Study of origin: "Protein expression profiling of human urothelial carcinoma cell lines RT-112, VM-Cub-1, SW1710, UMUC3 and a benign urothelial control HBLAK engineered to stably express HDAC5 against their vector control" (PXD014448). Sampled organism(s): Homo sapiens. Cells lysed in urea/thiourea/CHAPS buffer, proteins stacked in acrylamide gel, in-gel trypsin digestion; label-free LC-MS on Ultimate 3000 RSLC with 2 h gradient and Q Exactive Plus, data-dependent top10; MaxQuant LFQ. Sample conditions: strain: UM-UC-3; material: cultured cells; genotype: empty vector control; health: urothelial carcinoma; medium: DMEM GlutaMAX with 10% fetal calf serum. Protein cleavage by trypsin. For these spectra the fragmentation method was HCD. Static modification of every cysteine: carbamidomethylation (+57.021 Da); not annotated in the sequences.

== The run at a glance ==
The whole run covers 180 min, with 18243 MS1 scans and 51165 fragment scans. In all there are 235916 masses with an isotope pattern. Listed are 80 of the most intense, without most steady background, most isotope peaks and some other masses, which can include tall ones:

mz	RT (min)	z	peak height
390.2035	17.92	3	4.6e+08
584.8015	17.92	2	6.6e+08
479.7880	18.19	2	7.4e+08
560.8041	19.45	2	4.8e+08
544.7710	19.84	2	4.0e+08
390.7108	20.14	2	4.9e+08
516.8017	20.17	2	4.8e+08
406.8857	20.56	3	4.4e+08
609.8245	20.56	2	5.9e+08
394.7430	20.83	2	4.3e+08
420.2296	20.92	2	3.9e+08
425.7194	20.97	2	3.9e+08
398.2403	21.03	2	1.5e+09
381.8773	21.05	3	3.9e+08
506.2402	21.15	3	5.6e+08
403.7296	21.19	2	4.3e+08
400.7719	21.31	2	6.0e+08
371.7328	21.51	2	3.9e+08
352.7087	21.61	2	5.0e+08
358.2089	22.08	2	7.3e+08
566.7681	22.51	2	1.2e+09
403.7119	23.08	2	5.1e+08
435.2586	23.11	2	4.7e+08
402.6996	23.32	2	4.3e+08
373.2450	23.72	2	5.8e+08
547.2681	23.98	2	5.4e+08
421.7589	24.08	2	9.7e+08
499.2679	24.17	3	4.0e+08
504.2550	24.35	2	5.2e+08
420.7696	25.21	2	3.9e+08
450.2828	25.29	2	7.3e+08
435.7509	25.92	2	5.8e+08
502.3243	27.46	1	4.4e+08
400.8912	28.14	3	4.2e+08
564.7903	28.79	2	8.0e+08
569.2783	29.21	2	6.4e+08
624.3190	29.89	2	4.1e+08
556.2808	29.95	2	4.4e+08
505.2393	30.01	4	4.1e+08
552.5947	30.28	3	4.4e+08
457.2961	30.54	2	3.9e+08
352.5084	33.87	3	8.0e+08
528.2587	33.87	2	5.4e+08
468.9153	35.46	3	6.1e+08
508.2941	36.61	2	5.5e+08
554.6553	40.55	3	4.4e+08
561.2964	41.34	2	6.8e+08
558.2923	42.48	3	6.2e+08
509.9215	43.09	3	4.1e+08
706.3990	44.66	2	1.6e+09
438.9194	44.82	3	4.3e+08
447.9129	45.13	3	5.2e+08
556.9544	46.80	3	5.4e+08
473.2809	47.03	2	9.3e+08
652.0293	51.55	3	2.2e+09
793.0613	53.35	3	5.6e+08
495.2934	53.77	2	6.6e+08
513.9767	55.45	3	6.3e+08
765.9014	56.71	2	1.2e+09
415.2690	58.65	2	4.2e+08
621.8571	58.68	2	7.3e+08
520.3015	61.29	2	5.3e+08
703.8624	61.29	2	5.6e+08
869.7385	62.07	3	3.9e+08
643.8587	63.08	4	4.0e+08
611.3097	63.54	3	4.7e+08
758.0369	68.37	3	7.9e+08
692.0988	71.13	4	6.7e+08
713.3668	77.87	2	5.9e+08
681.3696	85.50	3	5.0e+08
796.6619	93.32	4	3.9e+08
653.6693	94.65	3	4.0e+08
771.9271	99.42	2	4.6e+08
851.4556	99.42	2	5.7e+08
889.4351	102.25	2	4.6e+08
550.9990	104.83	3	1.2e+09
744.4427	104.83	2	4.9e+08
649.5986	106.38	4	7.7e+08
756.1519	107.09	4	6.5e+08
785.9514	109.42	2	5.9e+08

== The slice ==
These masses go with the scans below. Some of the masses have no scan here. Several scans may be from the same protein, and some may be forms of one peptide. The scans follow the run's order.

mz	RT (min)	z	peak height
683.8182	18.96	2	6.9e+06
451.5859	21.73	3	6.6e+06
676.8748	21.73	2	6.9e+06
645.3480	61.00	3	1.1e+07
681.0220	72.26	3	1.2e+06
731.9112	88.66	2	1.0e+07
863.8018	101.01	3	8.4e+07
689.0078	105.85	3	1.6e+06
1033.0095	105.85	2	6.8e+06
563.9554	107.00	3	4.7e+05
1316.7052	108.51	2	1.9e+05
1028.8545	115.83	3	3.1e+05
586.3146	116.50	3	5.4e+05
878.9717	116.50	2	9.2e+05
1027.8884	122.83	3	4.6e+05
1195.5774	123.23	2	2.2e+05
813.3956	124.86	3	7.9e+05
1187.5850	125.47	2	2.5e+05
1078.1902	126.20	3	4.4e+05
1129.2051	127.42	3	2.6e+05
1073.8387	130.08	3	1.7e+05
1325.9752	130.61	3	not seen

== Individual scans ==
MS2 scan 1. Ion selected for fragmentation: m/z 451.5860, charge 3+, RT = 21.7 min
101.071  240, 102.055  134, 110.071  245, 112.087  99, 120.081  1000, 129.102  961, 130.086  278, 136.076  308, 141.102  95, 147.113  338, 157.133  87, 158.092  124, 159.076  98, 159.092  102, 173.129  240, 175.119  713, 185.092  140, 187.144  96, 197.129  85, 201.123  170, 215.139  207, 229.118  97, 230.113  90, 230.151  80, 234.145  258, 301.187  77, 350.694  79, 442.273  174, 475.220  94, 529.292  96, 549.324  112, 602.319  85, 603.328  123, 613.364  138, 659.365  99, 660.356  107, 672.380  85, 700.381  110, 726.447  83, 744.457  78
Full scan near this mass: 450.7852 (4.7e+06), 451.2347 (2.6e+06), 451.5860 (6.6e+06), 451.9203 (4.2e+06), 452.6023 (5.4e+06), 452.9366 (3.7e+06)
Putative peptide: TKVEAFQTTISK - very likely, 90%
Peaks accounted for:
| m/z | ion |
|---|---|
| 120.081 | immonium F |
| 129.102 | y1-H2O |
| 147.113 | y1 |
| 130.086 | y1-NH3 |
| 234.145 | y2 |
| 101.071 | immonium Q |
| 102.055 | immonium E |
| 549.324 | y5 |
| 660.356 | y6-NH3 |
| 230.151 | b2 |

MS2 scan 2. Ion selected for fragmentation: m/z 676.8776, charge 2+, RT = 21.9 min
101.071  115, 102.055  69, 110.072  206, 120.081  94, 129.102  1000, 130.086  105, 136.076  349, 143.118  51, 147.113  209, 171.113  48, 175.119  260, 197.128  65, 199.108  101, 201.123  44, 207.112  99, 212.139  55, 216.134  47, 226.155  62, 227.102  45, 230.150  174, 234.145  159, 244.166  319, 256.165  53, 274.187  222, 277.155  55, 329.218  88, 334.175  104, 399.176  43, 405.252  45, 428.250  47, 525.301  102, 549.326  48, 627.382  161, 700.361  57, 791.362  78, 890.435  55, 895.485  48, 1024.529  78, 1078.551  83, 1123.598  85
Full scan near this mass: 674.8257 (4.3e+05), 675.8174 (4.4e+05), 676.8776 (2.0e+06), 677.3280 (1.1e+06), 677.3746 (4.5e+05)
The same neutral mass as scan 1, in a different charge state and at about the same time. The peaks in common include that scan's b2, y1, y2 and y5.
Putative peptide: TKVEAFQTTISK - near certain, 99%
Peaks accounted for:
| m/z | ion |
|---|---|
| 129.102 | y1-H2O |
| 147.113 | y1 |
| 230.150 | b2 |
| 234.145 | y2 |
| 101.071 | immonium Q |
| 130.086 | y1-NH3 |
| 120.081 | immonium F |
| 329.218 | b3 |
| 1123.598 | y10 |
| 1024.529 | y9 |
| 102.055 | immonium E |
| 212.139 | b2-H2O |
| 549.326 | y5 |
| 895.485 | y8 |
| 428.250 | internal-KVEA |
| 216.134 | y2-H2O |

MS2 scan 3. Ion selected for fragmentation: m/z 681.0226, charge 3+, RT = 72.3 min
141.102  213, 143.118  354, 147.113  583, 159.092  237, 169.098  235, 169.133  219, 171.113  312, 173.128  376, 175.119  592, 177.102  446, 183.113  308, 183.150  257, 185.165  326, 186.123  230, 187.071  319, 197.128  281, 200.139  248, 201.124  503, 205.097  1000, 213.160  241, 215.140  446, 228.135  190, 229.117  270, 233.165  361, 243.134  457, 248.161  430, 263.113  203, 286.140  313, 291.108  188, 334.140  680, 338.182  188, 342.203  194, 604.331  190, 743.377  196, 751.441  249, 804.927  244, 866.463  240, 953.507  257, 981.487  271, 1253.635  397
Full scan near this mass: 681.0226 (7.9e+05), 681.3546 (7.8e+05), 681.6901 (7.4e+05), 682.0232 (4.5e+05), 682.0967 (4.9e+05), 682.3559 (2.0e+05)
Putative peptide: FGEVLEISGKDYVQEVTK - near certain, 99%
Peaks accounted for:
| m/z | ion |
|---|---|
| 205.097 | b2 |
| 334.140 | b3 |
| 147.113 | y1 |
| 177.102 | a2 |
| 248.161 | y2 |
| 1253.635 | y11 |
| 286.140 | internal-GEV |
| 981.487 | y8 |
| 804.927 | y14^2 |
| 866.463 | y7 |
| 342.203 | internal-EVL |
| 604.331 | y5 |

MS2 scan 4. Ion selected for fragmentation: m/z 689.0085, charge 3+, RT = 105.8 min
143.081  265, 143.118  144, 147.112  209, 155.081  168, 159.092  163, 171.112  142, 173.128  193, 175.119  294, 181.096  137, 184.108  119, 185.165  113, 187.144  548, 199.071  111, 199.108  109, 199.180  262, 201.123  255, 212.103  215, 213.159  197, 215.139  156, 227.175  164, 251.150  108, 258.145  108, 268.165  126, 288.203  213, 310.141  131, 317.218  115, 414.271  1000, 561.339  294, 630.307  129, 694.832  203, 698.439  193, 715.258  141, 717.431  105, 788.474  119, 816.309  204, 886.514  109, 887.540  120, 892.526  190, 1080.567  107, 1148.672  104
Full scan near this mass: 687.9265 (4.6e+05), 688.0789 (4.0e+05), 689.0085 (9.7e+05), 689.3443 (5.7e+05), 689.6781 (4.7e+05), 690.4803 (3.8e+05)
Putative peptide: AAESLADPTEYENLFPGLK - very likely, 90%
Peaks accounted for:
| m/z | ion |
|---|---|
| 414.271 | y4 |
| 561.339 | y5 |
| 143.081 | b2 |
| 147.112 | y1 |
| 268.165 | internal-PGL |
| 317.218 | y3 |
| 1080.567 | y9 |

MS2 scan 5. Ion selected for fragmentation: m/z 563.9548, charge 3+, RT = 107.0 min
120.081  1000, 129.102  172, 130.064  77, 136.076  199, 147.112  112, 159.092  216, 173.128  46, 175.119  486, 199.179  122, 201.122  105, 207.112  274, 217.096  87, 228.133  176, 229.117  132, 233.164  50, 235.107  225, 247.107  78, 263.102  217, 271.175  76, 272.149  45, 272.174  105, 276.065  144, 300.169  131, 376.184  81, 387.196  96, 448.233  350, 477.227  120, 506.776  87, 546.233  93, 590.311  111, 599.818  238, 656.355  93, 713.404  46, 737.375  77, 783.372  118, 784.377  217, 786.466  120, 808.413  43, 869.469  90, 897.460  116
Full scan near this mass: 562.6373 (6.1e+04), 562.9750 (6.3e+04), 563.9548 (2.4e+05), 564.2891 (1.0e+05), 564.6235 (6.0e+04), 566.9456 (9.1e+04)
Putative peptide: SFYTAIAQAFLSNEK - very likely, 90%
Peaks accounted for:
| m/z | ion |
|---|---|
| 120.081 | immonium F |
| 207.112 | a2 |
| 235.107 | b2 |
| 136.076 | immonium Y |
| 129.102 | y1-H2O |
| 477.227 | y4 |
| 147.112 | y1 |
| 590.311 | y5 |
| 217.096 | b2-H2O |
| 737.375 | y6 |
| 808.413 | y7 |

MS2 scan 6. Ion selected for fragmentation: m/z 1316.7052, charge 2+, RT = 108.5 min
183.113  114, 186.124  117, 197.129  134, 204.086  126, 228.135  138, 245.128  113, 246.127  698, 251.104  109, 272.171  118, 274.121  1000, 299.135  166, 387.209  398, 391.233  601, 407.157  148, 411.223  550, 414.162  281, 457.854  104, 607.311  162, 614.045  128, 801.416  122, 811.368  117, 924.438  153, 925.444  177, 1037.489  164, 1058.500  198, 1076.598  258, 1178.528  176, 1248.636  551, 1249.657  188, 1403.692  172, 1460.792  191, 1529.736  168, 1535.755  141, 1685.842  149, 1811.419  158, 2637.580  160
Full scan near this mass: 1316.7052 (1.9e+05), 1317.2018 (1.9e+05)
Putative peptide: CIIVEEGKEILVGDVGVTITDPFK isolated at M+1 - very likely, 90%
Peaks accounted for:
| m/z | ion |
|---|---|
| 274.121 | b2 |
| 246.127 | a2 |
| 391.233 | y3 |
| 1248.636 | y12 |
| 387.209 | b3 |
| 1076.598 | y10 |
| 1058.500 | b9 |
| 1460.792 | y14 |
| 607.311 | y5 |
| 186.124 | internal-GK |
| 245.128 | internal-PF |

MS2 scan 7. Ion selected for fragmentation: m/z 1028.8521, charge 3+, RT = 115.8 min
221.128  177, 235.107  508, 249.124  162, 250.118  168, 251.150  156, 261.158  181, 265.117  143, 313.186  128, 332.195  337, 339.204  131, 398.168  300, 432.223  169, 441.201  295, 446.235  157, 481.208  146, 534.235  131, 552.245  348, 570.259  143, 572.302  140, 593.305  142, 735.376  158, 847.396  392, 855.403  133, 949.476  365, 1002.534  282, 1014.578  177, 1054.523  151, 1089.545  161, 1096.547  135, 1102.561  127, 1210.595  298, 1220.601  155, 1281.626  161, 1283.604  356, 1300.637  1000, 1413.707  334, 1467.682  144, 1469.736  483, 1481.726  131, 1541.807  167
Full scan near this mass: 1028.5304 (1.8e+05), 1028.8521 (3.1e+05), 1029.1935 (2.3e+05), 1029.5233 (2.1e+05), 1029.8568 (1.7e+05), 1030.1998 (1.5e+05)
Putative peptide: SFYTAIAQAFLSNEKLPNLECIQNANK - very likely, 90%
Peaks accounted for:
| m/z | ion |
|---|---|
| 1300.637 | b12 |
| 235.107 | b2 |
| 1469.736 | b26^2 |
| 847.396 | y7 |
| 1283.604 | y11-NH3 |
| 552.245 | b5-H2O |
| 332.195 | y3 |
| 1413.707 | y12 |
| 398.168 | b3 |
| 261.158 | y2 |
| 1541.807 | y13 |
| 1089.545 | y9 |
| 446.235 | y4 |
| 481.208 | b4-H2O |
| 570.259 | b5 |
| 265.117 | internal-YT |
| 313.186 | internal-IAQ |

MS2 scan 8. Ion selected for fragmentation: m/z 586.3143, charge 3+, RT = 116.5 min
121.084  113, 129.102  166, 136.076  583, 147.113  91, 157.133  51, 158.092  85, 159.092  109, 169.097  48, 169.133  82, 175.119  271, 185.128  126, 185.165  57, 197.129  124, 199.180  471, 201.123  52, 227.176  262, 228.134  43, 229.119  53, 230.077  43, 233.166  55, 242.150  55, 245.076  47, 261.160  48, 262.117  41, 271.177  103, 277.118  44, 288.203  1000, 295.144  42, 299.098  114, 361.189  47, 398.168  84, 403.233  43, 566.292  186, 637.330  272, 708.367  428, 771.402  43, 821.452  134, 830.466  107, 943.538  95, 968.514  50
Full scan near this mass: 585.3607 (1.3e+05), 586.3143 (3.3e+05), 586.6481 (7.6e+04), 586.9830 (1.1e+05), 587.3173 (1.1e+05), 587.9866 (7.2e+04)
Putative peptide: LINDSVFFLAAYDLR - near certain, 99%
Peaks accounted for:
| m/z | ion |
|---|---|
| 288.203 | y2 |
| 136.076 | immonium Y |
| 199.180 | a2 |
| 708.367 | y6 |
| 637.330 | y5 |
| 175.119 | y1 |
| 227.176 | b2 |
| 566.292 | y4 |
| 821.452 | y7 |
| 185.128 | internal-LA |
| 271.177 | y2-NH3 |
| 158.092 | y1-NH3 |
| 233.166 | internal-FL-CO |
| 229.119 | internal-DL |
| 201.123 | internal-DL-CO |
| 157.133 | internal-LA-CO |
| 968.514 | y8 |
| 261.160 | internal-FL |
| 403.233 | y3 |
| 771.402 | b7-H2O |
| 228.134 | internal-IN |
| 230.077 | internal-ND |
| 295.144 | internal-FF |

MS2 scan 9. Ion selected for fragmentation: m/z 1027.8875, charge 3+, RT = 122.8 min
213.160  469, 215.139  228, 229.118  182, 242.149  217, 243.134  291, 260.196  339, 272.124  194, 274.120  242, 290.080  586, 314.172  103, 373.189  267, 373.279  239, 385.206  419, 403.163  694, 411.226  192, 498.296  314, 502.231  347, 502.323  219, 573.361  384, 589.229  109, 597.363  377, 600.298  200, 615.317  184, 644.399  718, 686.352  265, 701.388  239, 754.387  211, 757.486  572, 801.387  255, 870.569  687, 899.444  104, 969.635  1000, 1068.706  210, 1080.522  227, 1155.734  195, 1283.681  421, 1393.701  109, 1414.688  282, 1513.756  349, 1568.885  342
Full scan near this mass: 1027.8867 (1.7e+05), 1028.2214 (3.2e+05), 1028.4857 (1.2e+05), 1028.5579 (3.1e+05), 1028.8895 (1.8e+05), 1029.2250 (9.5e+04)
Putative peptide: VLCELADLQDKEVGD[Dehydrated]GTTSVVIIAAELLK - toss-up, 45% / VLCELADLQDKEVGDGT[Dehydrated]TSVVIIAAELLK - long shot, 20% / VLCELADLQDKEVGDGTT[Dehydrated]SVVIIAAELLK - long shot, 20%
Localization is not certain.
Peaks accounted for under the best match:
| m/z | ion |
|---|---|
| 969.635 | y9 |
| 644.399 | y6 |
| 403.163 | internal-LCE |
| 870.569 | y8 |
| 290.080 | internal-CE |
| 757.486 | y7 |
| 213.160 | b2 |
| 385.206 | internal-IAAE |
| 573.361 | y5 |
| 1513.756 | b13 |
| 502.231 | b4 |
| 1568.885 | y16 |
| 260.196 | y2 |
| 243.134 | internal-EL |
| 1414.688 | b12 |
| 373.189 | b3 |
| 686.352 | b6 |
| 801.387 | b7 |
| 274.120 | internal-LC |
| 373.279 | y3 |
| 215.139 | internal-EL-CO |
| 502.323 | y4 |
| 242.149 | internal-LQ |
| 1068.706 | y10 |
| 1155.734 | y11 |
| 272.124 | internal-AAE |
| 615.317 | b5 |
| 229.118 | internal-DL |
| 314.172 | internal-ELA |

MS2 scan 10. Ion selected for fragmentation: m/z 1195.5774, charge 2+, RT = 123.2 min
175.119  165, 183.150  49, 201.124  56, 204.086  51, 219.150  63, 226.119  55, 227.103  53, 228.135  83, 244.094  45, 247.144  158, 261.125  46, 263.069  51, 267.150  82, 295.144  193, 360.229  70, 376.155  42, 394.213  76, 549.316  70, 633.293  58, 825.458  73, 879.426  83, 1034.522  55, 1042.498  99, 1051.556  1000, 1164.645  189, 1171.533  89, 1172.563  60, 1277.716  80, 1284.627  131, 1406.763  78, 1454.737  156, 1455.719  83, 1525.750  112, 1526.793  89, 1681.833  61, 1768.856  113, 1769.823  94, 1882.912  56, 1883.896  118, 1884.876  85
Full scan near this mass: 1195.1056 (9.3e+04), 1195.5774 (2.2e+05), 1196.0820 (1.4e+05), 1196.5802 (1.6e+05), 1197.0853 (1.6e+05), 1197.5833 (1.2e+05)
Putative peptide: VFIM[Oxidation]DSCDELIPEYLNFIR - near certain, 99%
Peaks accounted for:
| m/z | ion |
|---|---|
| 1051.556 | y8 |
| 1164.645 | y9 |
| 175.119 | y1 |
| 247.144 | b2 |
| 1883.896 | y15 |
| 1768.856 | y14 |
| 228.135 | internal-LN |
| 1277.716 | y10 |
| 1406.763 | y11 |
| 825.458 | y6 |
| 549.316 | y4 |
| 360.229 | b3 |
| 219.150 | a2 |
| 1681.833 | y13 |
| 1034.522 | y8-NH3 |
| 227.103 | internal-PE |
| 263.069 | internal-M[Oxidation]D |
| 261.125 | internal-IM[Oxidation] |
| 376.155 | internal-IM[Oxidation]D |

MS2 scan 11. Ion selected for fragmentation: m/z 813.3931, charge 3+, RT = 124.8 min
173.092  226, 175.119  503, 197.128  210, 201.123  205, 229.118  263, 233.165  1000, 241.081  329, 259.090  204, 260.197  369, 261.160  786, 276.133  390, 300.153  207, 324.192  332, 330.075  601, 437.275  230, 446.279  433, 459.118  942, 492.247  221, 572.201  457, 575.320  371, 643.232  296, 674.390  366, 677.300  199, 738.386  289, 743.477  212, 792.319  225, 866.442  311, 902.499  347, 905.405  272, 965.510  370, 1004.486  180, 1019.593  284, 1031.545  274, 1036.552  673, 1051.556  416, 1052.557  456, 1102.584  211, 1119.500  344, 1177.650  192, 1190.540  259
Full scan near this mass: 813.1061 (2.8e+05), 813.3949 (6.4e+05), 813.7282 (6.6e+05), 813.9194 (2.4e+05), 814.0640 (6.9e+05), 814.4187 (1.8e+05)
Putative peptide: FLFQYDNYGSTAEDIVEWLK - very likely, 90%
Peaks accounted for:
| m/z | ion |
|---|---|
| 233.165 | a2 |
| 261.160 | b2 |
| 446.279 | y3 |
| 575.320 | y4 |
| 260.197 | y2 |
| 674.390 | y5 |
| 902.499 | y7 |
| 1031.545 | y8 |
| 1102.584 | y9 |

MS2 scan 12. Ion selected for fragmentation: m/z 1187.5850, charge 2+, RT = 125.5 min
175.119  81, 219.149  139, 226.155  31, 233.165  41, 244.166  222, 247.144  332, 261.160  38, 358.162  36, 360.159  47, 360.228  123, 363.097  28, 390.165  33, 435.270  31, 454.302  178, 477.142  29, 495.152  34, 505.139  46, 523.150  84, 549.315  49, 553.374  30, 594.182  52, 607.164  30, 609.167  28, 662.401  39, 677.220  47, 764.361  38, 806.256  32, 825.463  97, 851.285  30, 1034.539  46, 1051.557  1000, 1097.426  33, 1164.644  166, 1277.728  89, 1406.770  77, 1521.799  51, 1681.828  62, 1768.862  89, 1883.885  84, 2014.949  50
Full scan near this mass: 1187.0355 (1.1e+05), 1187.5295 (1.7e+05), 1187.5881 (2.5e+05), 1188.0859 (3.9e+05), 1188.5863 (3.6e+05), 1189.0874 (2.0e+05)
Against scan 10, this peptide measures about 15.98 Da lighter. Recurring here: that scan's y6, y8, y9, y10, y11, y13, y14 and y15.
Putative peptide: VFIMDSCDELIPEYLNFIR - near certain, 99%
Peaks accounted for:
| m/z | ion |
|---|---|
| 1051.557 | y8 |
| 247.144 | b2 |
| 1164.644 | y9 |
| 219.149 | a2 |
| 360.228 | b3 |
| 825.463 | y6 |
| 1277.728 | y10 |
| 1768.862 | y14 |
| 1883.885 | y15 |
| 175.119 | y1 |
| 1406.770 | y11 |
| 1681.828 | y13 |
| 1521.799 | y12 |
| 549.315 | y4 |
| 360.159 | internal-IMD |
| 1034.539 | y8-NH3 |
| 233.165 | internal-FI-CO |
| 662.401 | y5 |
| 764.361 | internal-PEYLNF |
| 261.160 | internal-FI |
| 358.162 | internal-DEL |
| 390.165 | internal-PEY |
| 1097.426 | b9 |
| 435.270 | y3 |
| 363.097 | internal-DSC |

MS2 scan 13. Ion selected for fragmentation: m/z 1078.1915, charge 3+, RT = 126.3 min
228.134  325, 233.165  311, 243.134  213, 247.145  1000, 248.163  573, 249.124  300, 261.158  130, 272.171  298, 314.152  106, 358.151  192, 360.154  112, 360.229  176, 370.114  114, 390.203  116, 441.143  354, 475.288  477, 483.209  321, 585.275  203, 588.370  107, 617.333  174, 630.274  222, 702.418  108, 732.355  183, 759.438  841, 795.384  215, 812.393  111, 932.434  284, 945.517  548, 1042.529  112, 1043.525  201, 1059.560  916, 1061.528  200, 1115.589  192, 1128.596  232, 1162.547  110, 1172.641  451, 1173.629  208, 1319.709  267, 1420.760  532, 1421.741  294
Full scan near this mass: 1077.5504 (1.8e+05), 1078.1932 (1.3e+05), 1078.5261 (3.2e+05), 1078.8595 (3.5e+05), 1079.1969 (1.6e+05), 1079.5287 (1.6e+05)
Putative peptide: VFIEGADAETFSEGEMVTFINWGNLNITK - near certain, 99%
Peaks accounted for:
| m/z | ion |
|---|---|
| 247.145 | b2 |
| 1059.560 | y9 |
| 759.438 | y7 |
| 248.163 | y2 |
| 945.517 | y8 |
| 1420.760 | y12 |
| 475.288 | y4 |
| 1172.641 | y10 |
| 228.134 | internal-IN |
| 249.124 | internal-TF |
| 932.434 | b9 |
| 1319.709 | y11 |
| 243.134 | internal-IE |
| 358.151 | internal-NWG |
| 732.355 | b7 |
| 360.229 | b3 |
| 617.333 | b6 |
| 390.203 | internal-FIE |
| 1042.529 | y9-NH3 |
| 1162.547 | b11-H2O |
| 702.418 | y6 |
| 588.370 | y5 |

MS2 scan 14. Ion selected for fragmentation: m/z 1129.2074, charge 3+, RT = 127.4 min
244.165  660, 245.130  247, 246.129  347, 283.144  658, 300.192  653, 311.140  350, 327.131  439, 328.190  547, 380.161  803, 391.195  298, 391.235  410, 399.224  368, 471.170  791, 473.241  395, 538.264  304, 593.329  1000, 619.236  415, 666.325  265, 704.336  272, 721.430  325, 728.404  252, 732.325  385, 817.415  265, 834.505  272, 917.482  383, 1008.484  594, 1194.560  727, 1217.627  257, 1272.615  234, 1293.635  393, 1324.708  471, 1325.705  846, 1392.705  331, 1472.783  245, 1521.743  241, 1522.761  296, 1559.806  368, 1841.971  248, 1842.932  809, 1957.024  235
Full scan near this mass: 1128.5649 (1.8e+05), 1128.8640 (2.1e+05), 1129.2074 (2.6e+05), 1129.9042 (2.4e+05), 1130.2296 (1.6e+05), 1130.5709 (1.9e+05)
Putative peptide: NVPGIDSAYLAMDTEEGVEVVWNEVQFSER isolated at M+2 - very likely, 85%
Peaks accounted for:
| m/z | ion |
|---|---|
| 1194.560 | y9 |
| 1008.484 | y8 |
| 1293.635 | y10 |
| 1392.705 | y11 |
| 538.264 | y4 |
| 391.195 | y3 |
| 666.325 | y5 |
| 1521.743 | y12 |

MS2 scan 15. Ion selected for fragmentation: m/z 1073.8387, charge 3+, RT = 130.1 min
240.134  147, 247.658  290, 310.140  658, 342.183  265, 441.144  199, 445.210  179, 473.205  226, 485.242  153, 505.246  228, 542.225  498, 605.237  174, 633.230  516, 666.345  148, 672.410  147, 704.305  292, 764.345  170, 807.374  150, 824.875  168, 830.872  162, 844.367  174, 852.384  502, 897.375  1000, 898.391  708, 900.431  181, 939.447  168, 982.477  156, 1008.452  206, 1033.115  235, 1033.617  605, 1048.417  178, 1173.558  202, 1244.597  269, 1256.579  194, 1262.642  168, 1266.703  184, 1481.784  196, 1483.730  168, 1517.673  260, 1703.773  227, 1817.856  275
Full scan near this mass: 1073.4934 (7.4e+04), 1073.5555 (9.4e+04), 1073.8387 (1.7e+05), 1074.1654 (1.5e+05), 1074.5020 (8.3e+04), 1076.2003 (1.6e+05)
Putative peptide: LLGWTHCASFTENWLPIMYPPDYCVF isolated at M+2 - toss-up, 60%
Peaks accounted for:
| m/z | ion |
|---|---|
| 897.375 | y7 |
| 310.140 | internal-PPD |
| 633.230 | internal-PPDYC |
| 852.384 | b14^2 |
| 342.183 | internal-PIM |
| 1517.673 | b13 |
| 505.246 | internal-PIMY |
| 1703.773 | b14 |
| 473.205 | internal-YPPD |
| 1008.452 | b9-H2O |
| 1173.558 | b10 |
| 1256.579 | b11-H2O |
| 900.431 | b15-NH3^2 |
| 939.447 | b8 |

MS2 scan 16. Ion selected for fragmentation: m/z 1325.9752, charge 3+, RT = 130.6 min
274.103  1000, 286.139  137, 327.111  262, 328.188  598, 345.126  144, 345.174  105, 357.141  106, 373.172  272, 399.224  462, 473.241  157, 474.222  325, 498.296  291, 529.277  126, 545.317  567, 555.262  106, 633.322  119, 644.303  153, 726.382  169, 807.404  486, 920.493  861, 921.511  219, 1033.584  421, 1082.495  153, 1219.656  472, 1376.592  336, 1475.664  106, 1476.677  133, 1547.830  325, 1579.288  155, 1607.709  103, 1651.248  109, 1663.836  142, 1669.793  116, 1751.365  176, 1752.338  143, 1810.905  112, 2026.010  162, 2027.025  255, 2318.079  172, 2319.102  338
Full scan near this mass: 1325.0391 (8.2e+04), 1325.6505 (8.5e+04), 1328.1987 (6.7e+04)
Putative peptide: SGEVTPSCPLLCELLYESEFDSQLWIIFDQNKR isolated at M+2 - likely, 80% / SGEVTPSCPLLCELLYESEFDSQ[Deamidated]LWIIFDQNKR isolated at M+1 - long shot, 10%
The extra dalton could be deamidation or an isotope peak.
Peaks accounted for under the best match:
| m/z | ion |
|---|---|
| 274.103 | b3 |
| 920.493 | y7 |
| 545.317 | y4 |
| 807.404 | y6 |
| 1219.656 | y9 |
| 1033.584 | y8 |
| 2319.102 | y18+i |
| 1547.830 | y12 |
| 474.222 | b5 |
| 373.172 | b4 |
| 2027.025 | y16+i |
| 2318.079 | y18 |
| 726.382 | internal-PLLCEL |
| 2026.010 | y16 |
| 286.139 | internal-GEV |
| 555.262 | internal-PSCPL |
| 345.174 | a4 |

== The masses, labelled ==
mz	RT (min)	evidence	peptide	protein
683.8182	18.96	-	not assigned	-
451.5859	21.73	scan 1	TKVEAFQTTISK	PSME2
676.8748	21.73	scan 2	TKVEAFQTTISK	PSME2
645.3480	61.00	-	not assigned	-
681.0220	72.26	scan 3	FGEVLEISGKDYVQEVTK	PDCL3
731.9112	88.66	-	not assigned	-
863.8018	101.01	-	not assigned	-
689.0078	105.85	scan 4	AAESLADPTEYENLFPGLK	COPB2
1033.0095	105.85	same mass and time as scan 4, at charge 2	AAESLADPTEYENLFPGLK	COPB2
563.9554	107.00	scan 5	SFYTAIAQAFLSNEK	UBR5
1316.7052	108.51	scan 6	CIIVEEGKEILVGDVGVTITDPFK isolated at M+1	DSTN
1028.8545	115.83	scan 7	SFYTAIAQAFLSNEKLPNLECIQNANK	UBR5
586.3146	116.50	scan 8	LINDSVFFLAAYDLR	TBCC
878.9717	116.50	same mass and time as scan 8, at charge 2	LINDSVFFLAAYDLR	TBCC
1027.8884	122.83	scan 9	VLCELADLQDKEVGD[Dehydrated]GTTSVVIIAAELLK (site uncertain)	TCP1
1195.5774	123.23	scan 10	VFIM[Oxidation]DSCDELIPEYLNFIR	HSP90AB1
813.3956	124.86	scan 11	FLFQYDNYGSTAEDIVEWLK	PDIA5
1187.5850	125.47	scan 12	VFIMDSCDELIPEYLNFIR	HSP90AB1
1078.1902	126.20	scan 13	VFIEGADAETFSEGEMVTFINWGNLNITK	EPRS1
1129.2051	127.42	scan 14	NVPGIDSAYLAMDTEEGVEVVWNEVQFSER isolated at M+2	NRBP1
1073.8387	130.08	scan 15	LLGWTHCASFTENWLPIMYPPDYCVF isolated at M+2 (uncertain)	TPP2, if the peptide is right
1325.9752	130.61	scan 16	SGEVTPSCPLLCELLYESEFDSQLWIIFDQNKR isolated at M+2 (uncertain)	TPP2

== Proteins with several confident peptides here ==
- Scans 5 and 7: 2 peptides of E3 ubiquitin-protein ligase UBR5 (UBR5, O95071). These scans cover residues 2294-2320 of its 2799 residues.